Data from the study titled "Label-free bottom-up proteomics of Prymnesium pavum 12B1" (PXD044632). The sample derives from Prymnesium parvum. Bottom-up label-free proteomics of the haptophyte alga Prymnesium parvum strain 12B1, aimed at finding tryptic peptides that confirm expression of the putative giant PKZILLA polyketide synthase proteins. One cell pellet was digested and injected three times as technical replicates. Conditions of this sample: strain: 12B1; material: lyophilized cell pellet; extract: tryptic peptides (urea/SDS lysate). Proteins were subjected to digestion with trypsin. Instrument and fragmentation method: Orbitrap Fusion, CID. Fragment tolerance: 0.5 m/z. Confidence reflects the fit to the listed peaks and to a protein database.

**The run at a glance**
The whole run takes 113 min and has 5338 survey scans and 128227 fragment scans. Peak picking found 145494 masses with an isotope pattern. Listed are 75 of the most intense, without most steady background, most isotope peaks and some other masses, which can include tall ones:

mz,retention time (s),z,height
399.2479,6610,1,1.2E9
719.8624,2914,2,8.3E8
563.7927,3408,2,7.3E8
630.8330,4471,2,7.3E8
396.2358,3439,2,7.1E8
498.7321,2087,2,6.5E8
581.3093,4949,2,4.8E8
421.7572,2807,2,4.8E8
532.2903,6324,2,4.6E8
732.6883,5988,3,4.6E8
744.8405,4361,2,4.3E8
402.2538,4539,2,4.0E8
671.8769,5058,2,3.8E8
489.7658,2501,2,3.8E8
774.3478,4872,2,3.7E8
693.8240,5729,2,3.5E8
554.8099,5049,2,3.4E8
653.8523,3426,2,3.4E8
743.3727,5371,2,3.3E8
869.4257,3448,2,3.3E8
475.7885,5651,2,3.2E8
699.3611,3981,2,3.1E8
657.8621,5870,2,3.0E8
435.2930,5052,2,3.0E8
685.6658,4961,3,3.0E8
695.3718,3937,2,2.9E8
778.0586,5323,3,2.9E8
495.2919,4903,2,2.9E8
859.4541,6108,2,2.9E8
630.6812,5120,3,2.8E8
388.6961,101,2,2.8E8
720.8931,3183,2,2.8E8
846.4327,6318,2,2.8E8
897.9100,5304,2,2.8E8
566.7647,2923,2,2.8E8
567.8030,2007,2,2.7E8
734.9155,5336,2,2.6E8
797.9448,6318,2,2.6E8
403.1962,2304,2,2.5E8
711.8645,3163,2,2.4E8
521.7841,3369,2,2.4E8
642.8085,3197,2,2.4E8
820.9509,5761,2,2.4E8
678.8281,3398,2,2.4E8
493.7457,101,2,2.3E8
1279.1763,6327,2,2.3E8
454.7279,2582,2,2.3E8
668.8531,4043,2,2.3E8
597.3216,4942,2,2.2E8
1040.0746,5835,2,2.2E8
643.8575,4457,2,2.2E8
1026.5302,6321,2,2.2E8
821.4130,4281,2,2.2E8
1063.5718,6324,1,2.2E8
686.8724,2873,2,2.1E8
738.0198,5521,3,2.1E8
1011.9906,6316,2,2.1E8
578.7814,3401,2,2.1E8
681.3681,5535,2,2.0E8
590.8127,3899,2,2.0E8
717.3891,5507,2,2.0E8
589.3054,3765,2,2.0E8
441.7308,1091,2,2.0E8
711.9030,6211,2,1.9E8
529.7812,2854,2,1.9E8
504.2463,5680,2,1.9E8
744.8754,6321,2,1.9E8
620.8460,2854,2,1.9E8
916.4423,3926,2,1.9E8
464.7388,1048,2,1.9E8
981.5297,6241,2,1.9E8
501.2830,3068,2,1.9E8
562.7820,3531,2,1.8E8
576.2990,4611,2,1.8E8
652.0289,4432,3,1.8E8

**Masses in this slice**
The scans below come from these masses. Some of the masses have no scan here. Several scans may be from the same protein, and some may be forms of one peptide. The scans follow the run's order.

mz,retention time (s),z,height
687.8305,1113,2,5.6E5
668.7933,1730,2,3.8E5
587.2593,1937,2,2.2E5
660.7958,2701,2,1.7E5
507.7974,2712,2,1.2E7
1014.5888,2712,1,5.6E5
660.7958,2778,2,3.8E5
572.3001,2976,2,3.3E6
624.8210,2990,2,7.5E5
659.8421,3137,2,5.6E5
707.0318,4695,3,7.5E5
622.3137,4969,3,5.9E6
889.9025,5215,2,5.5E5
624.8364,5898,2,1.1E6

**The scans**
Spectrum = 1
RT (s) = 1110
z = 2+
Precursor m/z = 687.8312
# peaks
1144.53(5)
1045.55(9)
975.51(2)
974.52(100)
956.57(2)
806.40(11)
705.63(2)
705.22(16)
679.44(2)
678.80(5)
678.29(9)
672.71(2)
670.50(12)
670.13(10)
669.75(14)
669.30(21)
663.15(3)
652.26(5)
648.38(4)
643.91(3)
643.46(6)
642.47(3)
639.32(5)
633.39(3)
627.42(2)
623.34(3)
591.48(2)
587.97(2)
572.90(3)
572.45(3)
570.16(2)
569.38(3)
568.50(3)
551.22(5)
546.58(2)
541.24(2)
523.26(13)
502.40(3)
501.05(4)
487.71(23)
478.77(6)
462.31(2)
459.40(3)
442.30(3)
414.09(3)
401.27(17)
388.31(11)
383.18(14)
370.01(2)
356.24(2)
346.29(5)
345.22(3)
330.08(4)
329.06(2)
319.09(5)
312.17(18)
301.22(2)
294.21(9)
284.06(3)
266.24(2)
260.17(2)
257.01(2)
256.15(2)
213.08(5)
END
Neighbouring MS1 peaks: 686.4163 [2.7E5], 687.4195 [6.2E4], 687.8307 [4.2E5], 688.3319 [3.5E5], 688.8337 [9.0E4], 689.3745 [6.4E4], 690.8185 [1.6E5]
Best candidate: ETVAPATGGSNAGSR
Certainty: 0.99
Source protein: EF-hand domain-containing protein (AB1Y20_004680, A0AB34IX81)
Peak annotations: 319.09 (y3+); 591.48 (y6+); 648.38 (y7+); 705.22 (y8+); 806.40 (y9+); 974.52 (y11+); 487.71 (y11++); 1045.55 (y12+); 523.26 (y12++); 1144.53 (y13+); 330.08 (b3+); 401.27 (b4+); 569.38 (b6+); 301.22 (y3-H2O+); 956.57 (y11-H2O+); 213.08 (b2-H2O+); 312.17 (b3-H2O+); 383.18 (b4-H2O+); 551.22 (b6-H2O+); 652.26 (b7-H2O+); 541.24 (a6+); 975.51 (y11+ isotope)

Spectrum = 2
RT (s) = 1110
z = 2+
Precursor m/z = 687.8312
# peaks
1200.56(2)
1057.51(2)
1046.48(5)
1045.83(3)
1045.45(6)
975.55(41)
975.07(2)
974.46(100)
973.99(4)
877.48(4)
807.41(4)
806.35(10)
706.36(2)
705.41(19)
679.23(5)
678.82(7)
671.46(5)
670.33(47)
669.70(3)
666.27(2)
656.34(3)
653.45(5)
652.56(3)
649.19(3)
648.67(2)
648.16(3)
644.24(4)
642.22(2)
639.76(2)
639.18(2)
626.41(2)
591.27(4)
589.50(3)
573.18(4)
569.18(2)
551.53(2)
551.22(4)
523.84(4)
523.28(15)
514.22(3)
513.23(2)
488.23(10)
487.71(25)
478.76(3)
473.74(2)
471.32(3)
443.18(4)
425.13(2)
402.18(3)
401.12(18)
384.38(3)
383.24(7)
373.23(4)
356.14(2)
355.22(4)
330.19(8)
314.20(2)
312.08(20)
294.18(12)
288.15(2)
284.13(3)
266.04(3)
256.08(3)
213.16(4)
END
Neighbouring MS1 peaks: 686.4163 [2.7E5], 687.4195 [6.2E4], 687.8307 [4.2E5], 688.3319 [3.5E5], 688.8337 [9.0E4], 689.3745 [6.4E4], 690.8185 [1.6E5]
Same precursor as scan 1 and at about the same time. Shared peaks include scan 1's b6+, y6+, y8+, y9+, y11+, y11++, y12+ and y12++.
Best candidate: ETVAPATGGSNAGSR
Certainty: 0.99
Source protein: EF-hand domain-containing protein (AB1Y20_004680, A0AB34IX81)
Peak annotations: 591.27 (y6+); 705.41 (y8+); 806.35 (y9+); 877.48 (y10+); 974.46 (y11+); 487.71 (y11++); 1045.45 (y12+); 523.28 (y12++); 330.19 (b3+); 401.12 (b4+); 569.18 (b6+); 670.33 (b7+); 1200.56 (b14+); 213.16 (b2-H2O+); 312.08 (b3-H2O+); 383.24 (b4-H2O+); 551.22 (b6-H2O+); 678.82 (prec-H2O++); 402.18 (b4+ isotope); 671.46 (b7+ isotope); 706.36 (y8+ isotope); 807.41 (y9+ isotope)

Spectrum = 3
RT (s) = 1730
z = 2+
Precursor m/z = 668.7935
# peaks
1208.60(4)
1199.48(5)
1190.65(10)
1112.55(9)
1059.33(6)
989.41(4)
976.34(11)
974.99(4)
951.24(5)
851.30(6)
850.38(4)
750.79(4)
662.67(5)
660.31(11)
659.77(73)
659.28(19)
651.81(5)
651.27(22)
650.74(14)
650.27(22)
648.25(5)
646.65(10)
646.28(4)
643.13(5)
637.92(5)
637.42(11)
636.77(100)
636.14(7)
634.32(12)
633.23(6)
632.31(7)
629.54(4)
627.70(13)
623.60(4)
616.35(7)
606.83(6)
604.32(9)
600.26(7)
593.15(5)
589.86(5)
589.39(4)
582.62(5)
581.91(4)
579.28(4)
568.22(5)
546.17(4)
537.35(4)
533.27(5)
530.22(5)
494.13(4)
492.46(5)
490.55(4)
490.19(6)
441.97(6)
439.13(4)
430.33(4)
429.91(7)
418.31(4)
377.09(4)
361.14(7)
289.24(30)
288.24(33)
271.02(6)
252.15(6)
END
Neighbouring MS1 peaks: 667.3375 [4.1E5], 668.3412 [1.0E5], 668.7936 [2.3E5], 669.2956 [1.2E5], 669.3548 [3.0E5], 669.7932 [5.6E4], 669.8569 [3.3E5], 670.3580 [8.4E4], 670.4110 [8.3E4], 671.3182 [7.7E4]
Best candidate: HSM[Oxidation]M[Oxidation]DNLDTLK
Certainty: 0.99
Source protein: V-type proton ATPase proteolipid subunit (AB1Y20_019944, A0AB34JVU0)
Peak annotations: 361.14 (y3+); 589.39 (y5+); 1112.55 (y9+); 1199.48 (y10+); 634.32 (b5+); 976.34 (b8+); 1190.65 (b10+); 616.35 (b5-H2O+); 1059.33 (b9-H2O+); 659.77 (prec-H2O++)

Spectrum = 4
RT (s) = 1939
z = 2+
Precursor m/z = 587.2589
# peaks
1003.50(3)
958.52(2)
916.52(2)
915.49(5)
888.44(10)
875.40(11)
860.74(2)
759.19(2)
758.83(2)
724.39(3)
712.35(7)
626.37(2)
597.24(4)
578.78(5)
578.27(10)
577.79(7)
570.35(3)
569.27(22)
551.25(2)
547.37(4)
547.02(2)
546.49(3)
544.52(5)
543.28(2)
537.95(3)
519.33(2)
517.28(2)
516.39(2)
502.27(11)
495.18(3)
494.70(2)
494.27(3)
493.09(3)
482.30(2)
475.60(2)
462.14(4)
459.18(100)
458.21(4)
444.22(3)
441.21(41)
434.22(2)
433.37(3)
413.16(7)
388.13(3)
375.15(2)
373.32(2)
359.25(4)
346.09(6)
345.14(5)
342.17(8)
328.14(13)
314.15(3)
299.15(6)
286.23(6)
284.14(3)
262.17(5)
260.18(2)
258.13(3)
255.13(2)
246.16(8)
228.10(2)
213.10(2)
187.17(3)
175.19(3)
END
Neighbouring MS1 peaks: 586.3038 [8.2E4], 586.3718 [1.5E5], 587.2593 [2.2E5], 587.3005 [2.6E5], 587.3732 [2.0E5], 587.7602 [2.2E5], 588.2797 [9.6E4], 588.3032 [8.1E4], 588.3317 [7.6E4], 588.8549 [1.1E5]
Best candidate: VAQYDDGYSR
Certainty: 0.90
Source protein: HECT-type E3 ubiquitin transferase (AB1Y20_020551, A0AB34JUW3)
Peak annotations: 175.19 (y1+); 262.17 (y2+); 482.30 (y4+); 597.24 (y5+); 712.35 (y6+); 875.40 (y7+); 1003.50 (y8+); 502.27 (y8++); 299.15 (b3+); 462.14 (b4+); 444.22 (b4-H2O+); 578.27 (prec-H2O++)

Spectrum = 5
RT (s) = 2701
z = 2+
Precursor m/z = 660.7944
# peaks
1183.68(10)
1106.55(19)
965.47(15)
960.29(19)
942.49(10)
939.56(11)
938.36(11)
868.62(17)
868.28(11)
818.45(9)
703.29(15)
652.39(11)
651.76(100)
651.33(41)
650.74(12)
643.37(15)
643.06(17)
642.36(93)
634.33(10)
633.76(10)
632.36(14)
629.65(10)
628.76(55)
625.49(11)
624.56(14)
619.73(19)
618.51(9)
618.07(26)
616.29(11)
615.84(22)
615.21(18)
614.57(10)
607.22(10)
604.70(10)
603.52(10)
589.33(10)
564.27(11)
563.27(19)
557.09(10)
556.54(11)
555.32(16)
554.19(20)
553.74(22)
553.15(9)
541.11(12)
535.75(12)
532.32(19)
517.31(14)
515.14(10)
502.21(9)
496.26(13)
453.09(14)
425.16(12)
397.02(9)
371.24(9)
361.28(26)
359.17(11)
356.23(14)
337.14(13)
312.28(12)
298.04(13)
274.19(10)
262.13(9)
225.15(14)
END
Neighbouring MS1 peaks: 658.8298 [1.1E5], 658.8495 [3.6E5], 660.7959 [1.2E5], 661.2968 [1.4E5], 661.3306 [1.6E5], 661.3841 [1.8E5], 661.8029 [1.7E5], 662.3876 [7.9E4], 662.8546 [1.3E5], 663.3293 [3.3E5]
Compared with scan 3, the neutral mass is about 16.00 Da lighter. Recurring here: that scan's y3+ and y5+. Moved by the same mass: that scan's b5+ to 618.07, b8+ to 960.29.
Best candidate: HSMM[Oxidation]DNLDTLK
Certainty: 0.95
Source protein: V-type proton ATPase proteolipid subunit (AB1Y20_019944, A0AB34JVU0)
Peak annotations: 361.28 (y3+); 589.33 (y5+); 703.29 (y6+); 818.45 (y7+); 965.47 (y8+); 225.15 (b2+); 356.23 (b3+); 618.07 (b5+); 960.29 (b8+); 651.76 (prec-H2O++)

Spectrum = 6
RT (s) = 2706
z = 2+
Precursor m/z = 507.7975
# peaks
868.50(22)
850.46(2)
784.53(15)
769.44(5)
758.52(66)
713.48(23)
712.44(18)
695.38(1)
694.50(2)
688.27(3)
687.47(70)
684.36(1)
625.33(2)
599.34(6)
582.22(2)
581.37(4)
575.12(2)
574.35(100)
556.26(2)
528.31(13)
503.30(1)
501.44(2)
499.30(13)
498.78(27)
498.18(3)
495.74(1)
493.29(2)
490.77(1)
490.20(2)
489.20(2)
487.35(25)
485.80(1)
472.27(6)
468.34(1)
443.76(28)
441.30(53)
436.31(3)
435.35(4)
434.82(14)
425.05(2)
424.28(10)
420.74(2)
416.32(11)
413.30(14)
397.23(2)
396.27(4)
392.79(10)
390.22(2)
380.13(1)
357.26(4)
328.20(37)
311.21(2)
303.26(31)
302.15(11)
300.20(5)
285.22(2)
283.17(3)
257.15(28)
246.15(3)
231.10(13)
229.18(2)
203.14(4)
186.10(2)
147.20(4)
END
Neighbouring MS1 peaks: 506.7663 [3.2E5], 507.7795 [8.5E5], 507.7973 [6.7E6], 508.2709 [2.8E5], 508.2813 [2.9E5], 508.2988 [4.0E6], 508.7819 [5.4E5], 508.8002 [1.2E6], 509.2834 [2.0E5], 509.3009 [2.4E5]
Best candidate: AGQAISAIGVK
Certainty: 0.99
Source protein: V-type proton ATPase proteolipid subunit (AB1Y20_019944, A0AB34JVU0)
Peak annotations: 147.20 (y1+); 246.15 (y2+); 303.26 (y3+); 416.32 (y4+); 487.35 (y5+); 574.35 (y6+); 687.47 (y7+); 758.52 (y8+); 443.76 (y9++); 472.27 (y10++); 257.15 (b3+); 328.20 (b4+); 441.30 (b5+); 528.31 (b6+); 599.34 (b7+); 712.44 (b8+); 769.44 (b9+); 868.50 (b10+); 285.22 (y3-H2O+); 434.82 (y9-H2O++); 311.21 (b4-NH3+); 424.28 (b5-NH3+); 581.37 (b7-H2O+); 300.20 (a4+); 413.30 (a5+); 498.78 (prec-H2O++); 688.27 (y7+ isotope)

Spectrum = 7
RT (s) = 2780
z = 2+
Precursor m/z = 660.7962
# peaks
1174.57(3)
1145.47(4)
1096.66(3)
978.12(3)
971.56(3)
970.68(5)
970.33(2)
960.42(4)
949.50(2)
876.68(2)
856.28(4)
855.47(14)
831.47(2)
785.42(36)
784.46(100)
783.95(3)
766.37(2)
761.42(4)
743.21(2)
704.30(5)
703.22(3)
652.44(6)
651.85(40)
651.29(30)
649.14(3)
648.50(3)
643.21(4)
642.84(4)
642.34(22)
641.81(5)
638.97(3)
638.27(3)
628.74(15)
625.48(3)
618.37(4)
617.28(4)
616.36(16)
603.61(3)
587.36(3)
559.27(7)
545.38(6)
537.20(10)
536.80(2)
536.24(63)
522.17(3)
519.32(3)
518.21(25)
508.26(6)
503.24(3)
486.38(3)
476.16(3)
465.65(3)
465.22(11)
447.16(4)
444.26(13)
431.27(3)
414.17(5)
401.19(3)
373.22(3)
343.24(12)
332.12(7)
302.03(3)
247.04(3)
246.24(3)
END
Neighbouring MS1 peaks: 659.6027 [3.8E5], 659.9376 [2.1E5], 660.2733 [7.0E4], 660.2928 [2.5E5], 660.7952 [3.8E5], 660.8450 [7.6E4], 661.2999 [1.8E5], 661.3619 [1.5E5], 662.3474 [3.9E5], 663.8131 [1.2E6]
Best candidate: DSFDAPAGDTPAR selected as M+1
Certainty: 0.90
Peak annotations: 246.24 (y2+); 343.24 (y3+); 444.26 (y4+); 616.36 (y6+); 784.46 (y8+); 855.47 (y9+); 465.22 (b4+); 536.24 (b5+); 704.30 (b7+); 761.42 (b8+); 1145.47 (b12+); 766.37 (y8-H2O+); 332.12 (b3-H2O+); 447.16 (b4-H2O+); 518.21 (b5-H2O+); 508.26 (a5+); 651.29 (prec-H2O++); 519.32 (b5-H2O+ isotope); 617.28 (y6+ isotope); 785.42 (y8+ isotope); 856.28 (y9+ isotope)

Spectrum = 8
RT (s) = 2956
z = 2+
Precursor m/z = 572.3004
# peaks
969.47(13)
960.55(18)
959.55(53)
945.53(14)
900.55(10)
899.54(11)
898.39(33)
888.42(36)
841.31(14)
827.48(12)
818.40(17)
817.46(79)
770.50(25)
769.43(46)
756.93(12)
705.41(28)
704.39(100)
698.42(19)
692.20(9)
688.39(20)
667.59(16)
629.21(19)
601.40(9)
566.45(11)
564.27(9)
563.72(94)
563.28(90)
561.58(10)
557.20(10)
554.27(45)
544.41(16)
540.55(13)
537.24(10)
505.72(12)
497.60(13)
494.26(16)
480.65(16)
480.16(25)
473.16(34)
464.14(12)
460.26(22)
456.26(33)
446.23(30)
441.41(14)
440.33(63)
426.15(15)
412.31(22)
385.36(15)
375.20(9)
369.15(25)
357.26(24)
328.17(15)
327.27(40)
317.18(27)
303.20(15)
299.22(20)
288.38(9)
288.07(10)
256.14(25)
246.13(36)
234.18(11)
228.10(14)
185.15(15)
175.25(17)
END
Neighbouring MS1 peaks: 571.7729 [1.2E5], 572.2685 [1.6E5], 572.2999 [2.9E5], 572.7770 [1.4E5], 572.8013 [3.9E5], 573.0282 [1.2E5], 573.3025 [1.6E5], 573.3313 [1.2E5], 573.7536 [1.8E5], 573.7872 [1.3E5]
Best candidate: LAAALEEEAAR
Certainty: 0.99
Source protein: Plastid lipid-associated protein/fibrillin conserved domain-containing protein (AB1Y20_010213, A0AB34K498)
Peak annotations: 175.25 (y1+); 246.13 (y2+); 317.18 (y3+); 446.23 (y4+); 288.38 (y5++); 704.39 (y6+); 817.46 (y7+); 888.42 (y8+); 959.55 (y9+); 185.15 (b2+); 256.14 (b3+); 327.27 (b4+); 440.33 (b5+); 698.42 (b7+); 827.48 (b8+); 898.39 (b9+); 969.47 (b10+); 412.31 (a5+); 228.10 (y2-H2O+ or a3+); 299.22 (a4+ or y3-H2O+); 563.72 (prec-H2O++); 441.41 (b5+ isotope); 705.41 (y6+ isotope); 818.40 (y7+ isotope); 899.54 (b9+ isotope); 960.55 (y9+ isotope)

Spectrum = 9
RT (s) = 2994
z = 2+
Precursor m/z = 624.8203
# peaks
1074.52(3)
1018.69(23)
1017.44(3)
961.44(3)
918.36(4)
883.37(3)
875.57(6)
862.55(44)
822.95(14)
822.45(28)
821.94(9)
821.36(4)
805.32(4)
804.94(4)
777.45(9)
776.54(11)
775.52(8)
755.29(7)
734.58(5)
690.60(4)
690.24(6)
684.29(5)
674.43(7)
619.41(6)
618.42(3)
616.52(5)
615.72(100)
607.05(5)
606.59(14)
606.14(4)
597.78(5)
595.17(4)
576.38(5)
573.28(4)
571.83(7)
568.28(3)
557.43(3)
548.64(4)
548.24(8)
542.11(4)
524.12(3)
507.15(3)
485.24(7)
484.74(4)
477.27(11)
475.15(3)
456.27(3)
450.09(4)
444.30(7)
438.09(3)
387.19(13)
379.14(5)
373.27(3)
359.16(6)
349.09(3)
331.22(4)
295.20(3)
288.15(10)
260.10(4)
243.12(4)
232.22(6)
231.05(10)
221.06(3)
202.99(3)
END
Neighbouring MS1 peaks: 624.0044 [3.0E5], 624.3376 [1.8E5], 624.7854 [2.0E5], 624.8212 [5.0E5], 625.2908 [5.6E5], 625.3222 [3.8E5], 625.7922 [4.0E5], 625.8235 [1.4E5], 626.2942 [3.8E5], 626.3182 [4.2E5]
Best candidate: TEGVSTTEIVGR
Certainty: 0.99
Source protein: ethanolamine-phosphate cytidylyltransferase (AB1Y20_008289, A0AB34IU92)
Peak annotations: 232.22 (y2+); 331.22 (y3+); 444.30 (y4+); 573.28 (y5+); 674.43 (y6+); 775.52 (y7+); 862.55 (y8+); 1018.69 (y10+); 231.05 (b2+); 288.15 (b3+); 387.19 (b4+); 805.32 (b8+); 1074.52 (b11+); 456.27 (b5-H2O+); 260.10 (a3+); 359.16 (a4+); 615.72 (prec-H2O++)

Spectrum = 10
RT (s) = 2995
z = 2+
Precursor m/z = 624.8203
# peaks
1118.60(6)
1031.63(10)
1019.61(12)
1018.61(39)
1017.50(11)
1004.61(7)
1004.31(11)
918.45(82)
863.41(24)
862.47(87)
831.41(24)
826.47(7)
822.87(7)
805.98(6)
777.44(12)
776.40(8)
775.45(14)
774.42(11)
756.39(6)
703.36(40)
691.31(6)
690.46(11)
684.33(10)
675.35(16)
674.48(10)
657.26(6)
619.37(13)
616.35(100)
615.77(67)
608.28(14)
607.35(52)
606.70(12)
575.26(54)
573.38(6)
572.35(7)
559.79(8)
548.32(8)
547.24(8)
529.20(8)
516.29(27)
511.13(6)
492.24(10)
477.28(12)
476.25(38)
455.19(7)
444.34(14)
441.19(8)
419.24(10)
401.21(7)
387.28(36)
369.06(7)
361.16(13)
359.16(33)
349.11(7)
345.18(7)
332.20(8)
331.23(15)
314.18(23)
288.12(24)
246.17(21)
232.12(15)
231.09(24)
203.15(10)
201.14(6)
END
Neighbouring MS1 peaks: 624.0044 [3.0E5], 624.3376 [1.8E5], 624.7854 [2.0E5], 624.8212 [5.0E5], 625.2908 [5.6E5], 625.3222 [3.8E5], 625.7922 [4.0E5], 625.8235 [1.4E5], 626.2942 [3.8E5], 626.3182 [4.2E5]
Same precursor as scan 9 and at about the same time. Shared peaks include scan 9's y2+, y3+, y4+, y5+, y6+, y7+, y8+ and y10+.
Best candidate: TEGVSTTEIVGR
Certainty: 0.99
Source protein: ethanolamine-phosphate cytidylyltransferase (AB1Y20_008289, A0AB34IU92)
Peak annotations: 232.12 (y2+); 331.23 (y3+); 444.34 (y4+); 573.38 (y5+); 674.48 (y6+); 775.45 (y7+); 862.47 (y8+); 1018.61 (y10+); 231.09 (b2+); 288.12 (b3+); 387.28 (b4+); 575.26 (b6+); 918.45 (b9+); 1017.50 (b10+); 314.18 (y3-NH3+); 369.06 (b4-H2O+); 203.15 (a2+); 359.16 (a4+); 547.24 (a6+); 615.77 (prec-H2O++); 776.40 (y7+ isotope); 863.41 (y8+ isotope); 1019.61 (y10+ isotope)

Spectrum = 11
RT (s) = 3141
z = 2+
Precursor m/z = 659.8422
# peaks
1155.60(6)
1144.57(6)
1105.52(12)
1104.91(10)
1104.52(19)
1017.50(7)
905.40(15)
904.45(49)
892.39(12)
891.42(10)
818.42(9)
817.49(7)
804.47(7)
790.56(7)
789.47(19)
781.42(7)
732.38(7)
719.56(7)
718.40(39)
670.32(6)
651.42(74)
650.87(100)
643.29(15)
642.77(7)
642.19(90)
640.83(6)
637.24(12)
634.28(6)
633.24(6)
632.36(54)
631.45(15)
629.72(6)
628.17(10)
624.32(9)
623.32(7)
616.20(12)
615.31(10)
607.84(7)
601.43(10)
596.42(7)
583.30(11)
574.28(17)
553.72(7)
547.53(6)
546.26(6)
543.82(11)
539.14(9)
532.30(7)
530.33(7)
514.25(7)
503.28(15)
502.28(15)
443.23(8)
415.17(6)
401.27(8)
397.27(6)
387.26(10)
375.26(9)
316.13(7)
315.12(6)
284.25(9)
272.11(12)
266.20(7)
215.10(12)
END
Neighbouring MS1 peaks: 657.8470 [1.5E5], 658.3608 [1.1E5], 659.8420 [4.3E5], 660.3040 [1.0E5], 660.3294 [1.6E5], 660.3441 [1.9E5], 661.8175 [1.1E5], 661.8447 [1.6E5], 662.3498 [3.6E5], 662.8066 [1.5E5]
Best candidate: LTSIDASENQLK
Certainty: 0.99
Source protein: EF-hand domain-containing protein (AB1Y20_004680, A0AB34IX81)
Peak annotations: 502.28 (y4+); 631.45 (y5+); 718.40 (y6+); 789.47 (y7+); 904.45 (y8+); 1017.50 (y9+); 1104.52 (y10+); 215.10 (b2+); 415.17 (b4+); 530.33 (b5+); 601.43 (b6+); 817.49 (b8+); 543.82 (y10-H2O++); 284.25 (b3-H2O+); 397.27 (b4-H2O+); 583.30 (b6-H2O+); 670.32 (b7-H2O+); 1155.60 (b11-NH3+); 387.26 (a4+); 1144.57 (a11+); 650.87 (prec-H2O++); 719.56 (y6+ isotope); 790.56 (y7+ isotope); 905.40 (y8+ isotope)

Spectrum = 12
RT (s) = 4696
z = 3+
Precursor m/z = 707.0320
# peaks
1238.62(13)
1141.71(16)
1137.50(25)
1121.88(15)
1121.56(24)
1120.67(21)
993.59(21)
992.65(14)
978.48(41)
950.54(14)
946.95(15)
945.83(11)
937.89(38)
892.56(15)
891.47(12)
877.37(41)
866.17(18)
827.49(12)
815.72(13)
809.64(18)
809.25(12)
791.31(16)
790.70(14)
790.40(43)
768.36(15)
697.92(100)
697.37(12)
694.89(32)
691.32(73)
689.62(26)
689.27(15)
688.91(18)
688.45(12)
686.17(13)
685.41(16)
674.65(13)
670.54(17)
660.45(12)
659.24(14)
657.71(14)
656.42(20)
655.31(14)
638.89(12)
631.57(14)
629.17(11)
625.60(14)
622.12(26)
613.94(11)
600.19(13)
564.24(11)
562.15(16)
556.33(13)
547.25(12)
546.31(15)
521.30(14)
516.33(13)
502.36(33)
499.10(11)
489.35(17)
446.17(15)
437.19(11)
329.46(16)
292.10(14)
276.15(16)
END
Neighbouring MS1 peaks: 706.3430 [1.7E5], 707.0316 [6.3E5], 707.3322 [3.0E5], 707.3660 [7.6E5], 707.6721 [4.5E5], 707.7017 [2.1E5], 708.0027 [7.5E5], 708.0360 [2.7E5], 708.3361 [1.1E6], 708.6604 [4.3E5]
Best candidate: LLFQGKPGAASATSVDSWQR
Certainty: 0.90
Source protein: Plastid lipid-associated protein/fibrillin conserved domain-containing protein (AB1Y20_010213, A0AB34K498)
Peak annotations: 489.35 (y3+); 691.32 (y5+); 790.40 (y6+); 877.37 (y7+); 978.48 (y8+); 809.64 (y16++); 946.95 (y18++); 502.36 (b4+); 1141.71 (b12+); 622.12 (b13++); 656.42 (b14-H2O++)

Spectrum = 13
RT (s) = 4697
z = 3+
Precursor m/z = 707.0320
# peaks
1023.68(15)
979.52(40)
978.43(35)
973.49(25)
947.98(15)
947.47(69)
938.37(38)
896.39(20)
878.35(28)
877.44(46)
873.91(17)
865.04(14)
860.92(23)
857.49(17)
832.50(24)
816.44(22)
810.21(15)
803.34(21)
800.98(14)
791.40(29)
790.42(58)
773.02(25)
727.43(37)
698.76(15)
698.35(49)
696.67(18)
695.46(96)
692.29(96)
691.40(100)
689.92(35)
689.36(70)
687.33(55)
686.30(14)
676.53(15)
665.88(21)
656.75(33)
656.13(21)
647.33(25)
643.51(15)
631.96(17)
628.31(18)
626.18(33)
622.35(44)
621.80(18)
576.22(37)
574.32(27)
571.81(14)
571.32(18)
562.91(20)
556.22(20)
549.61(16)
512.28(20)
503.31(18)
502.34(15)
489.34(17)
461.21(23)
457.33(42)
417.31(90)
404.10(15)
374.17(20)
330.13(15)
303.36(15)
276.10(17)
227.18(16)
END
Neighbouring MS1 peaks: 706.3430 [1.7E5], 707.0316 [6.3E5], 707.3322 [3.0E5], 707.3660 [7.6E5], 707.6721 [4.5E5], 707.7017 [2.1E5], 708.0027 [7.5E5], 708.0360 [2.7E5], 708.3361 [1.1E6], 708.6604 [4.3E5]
The same precursor as scan 12 and at about the same time. The peaks in common include that scan's b4+, b13++, y3+, y5+, y6+, y7+ and y8+.
Best candidate: LLFQGKPGAASATSVDSWQR
Certainty: 0.99
Source protein: Plastid lipid-associated protein/fibrillin conserved domain-containing protein (AB1Y20_010213, A0AB34K498)
Peak annotations: 303.36 (y2+); 489.34 (y3+); 576.22 (y4+); 691.40 (y5+); 790.42 (y6+); 877.44 (y7+); 978.43 (y8+); 873.91 (y17++); 227.18 (b2+); 374.17 (b3+); 502.34 (b4+); 687.33 (b6+); 571.32 (b12++); 621.80 (b13++); 973.49 (b19++); 791.40 (y6+ isotope); 878.35 (y7+ isotope)

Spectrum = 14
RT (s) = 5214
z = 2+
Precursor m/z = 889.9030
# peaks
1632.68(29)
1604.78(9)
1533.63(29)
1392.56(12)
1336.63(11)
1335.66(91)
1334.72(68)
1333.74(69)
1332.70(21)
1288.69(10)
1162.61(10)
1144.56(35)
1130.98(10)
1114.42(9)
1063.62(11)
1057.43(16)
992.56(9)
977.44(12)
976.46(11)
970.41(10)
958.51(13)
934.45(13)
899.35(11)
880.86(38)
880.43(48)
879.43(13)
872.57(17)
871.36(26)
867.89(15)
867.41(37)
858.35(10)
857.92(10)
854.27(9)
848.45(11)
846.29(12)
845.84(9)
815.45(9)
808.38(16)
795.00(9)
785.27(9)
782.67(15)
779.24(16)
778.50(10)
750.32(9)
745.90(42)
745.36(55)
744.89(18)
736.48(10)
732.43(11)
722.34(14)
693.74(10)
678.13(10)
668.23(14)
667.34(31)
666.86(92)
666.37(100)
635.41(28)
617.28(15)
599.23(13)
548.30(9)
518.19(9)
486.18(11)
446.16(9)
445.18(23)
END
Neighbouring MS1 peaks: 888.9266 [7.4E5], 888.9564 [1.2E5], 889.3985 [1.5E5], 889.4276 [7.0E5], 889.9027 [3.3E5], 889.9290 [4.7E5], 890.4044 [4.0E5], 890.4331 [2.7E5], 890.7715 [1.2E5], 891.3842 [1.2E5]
Best candidate: not identified

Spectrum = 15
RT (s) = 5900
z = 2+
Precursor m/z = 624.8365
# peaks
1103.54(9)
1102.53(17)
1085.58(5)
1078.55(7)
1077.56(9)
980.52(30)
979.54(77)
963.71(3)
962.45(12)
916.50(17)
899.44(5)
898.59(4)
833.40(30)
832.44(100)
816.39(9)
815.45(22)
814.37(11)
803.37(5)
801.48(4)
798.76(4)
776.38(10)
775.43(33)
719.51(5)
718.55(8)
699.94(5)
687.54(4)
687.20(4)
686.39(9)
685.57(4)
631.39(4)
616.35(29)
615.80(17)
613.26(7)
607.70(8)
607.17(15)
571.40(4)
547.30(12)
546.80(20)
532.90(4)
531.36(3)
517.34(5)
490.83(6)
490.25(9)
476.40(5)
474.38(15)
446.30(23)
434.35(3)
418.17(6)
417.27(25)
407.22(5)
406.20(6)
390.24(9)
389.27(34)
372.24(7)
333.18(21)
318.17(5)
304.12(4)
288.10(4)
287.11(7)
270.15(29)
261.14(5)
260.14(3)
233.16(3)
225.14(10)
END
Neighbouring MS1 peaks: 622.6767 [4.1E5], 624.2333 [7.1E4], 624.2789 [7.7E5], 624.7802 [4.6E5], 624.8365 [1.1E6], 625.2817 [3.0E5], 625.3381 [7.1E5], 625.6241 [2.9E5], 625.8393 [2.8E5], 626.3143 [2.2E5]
Best candidate: VGIFGGSNALWK
Certainty: 0.99
Source protein: Ceramide glucosyltransferase (AB1Y20_020875, A0AB34JWH2)
Peak annotations: 333.18 (y2+); 446.30 (y3+); 517.34 (y4+); 631.39 (y5+); 718.55 (y6+); 775.43 (y7+); 832.44 (y8+); 979.54 (y9+); 490.25 (y9++); 546.80 (y10++); 270.15 (b3+); 417.27 (b4+); 474.38 (b5+); 531.36 (b6+); 803.37 (b9+); 916.50 (b10+); 1102.53 (b11+); 814.37 (y8-H2O+); 815.45 (y8-NH3+); 962.45 (y9-NH3+); 898.59 (b10-H2O+); 899.44 (b10-NH3+); 1085.58 (b11-NH3+); 389.27 (a4+); 615.80 (prec-H2O++); 418.17 (b4+ isotope); 776.38 (y7+ isotope); 816.39 (y8-NH3+ isotope); 833.40 (y8+ isotope); 980.52 (y9+ isotope); 1103.54 (b11+ isotope)

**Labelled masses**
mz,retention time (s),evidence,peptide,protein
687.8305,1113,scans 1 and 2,ETVAPATGGSNAGSR,EF-hand domain-containing protein (A0AB34IX81)
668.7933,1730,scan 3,HSM[Oxidation]M[Oxidation]DNLDTLK,V-type proton ATPase proteolipid subunit (A0AB34JVU0)
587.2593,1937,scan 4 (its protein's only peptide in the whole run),VAQYDDGYSR,HECT-type E3 ubiquitin transferase (A0AB34JUW3) (rests on one peptide)
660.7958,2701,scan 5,HSMM[Oxidation]DNLDTLK,V-type proton ATPase proteolipid subunit (A0AB34JVU0)
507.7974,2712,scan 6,AGQAISAIGVK,V-type proton ATPase proteolipid subunit (A0AB34JVU0)
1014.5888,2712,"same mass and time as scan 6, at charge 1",AGQAISAIGVK,V-type proton ATPase proteolipid subunit (A0AB34JVU0)
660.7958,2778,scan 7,DSFDAPAGDTPAR selected as M+1,-
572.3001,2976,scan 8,LAAALEEEAAR,Plastid lipid-associated protein/fibrillin conserved domain-containing protein (A0AB34K498)
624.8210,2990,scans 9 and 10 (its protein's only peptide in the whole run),TEGVSTTEIVGR,ethanolamine-phosphate cytidylyltransferase (A0AB34IU92) (rests on one peptide)
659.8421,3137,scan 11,LTSIDASENQLK,EF-hand domain-containing protein (A0AB34IX81)
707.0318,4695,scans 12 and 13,LLFQGKPGAASATSVDSWQR,Plastid lipid-associated protein/fibrillin conserved domain-containing protein (A0AB34K498)
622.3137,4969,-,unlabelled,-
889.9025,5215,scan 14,unlabelled,-
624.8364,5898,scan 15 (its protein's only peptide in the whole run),VGIFGGSNALWK,Ceramide glucosyltransferase (A0AB34JWH2) (rests on one peptide)

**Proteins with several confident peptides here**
- Scans 1, 2 and 11: 2 peptides of EF-hand domain-containing protein (AB1Y20_004680, A0AB34IX81). These scans cover residues 22-33 and 341-355 of its 597 residues.
- Scans 3, 5 and 6: 2 peptides of V-type proton ATPase proteolipid subunit (AB1Y20_019944, A0AB34JVU0). These scans cover residues 52-62 and 97-107 of its 196 residues.
- Scans 8, 12 and 13: 2 peptides of Plastid lipid-associated protein/fibrillin conserved domain-containing protein (AB1Y20_010213, A0AB34K498). These scans cover residues 71-81 and 98-117 of its 519 residues.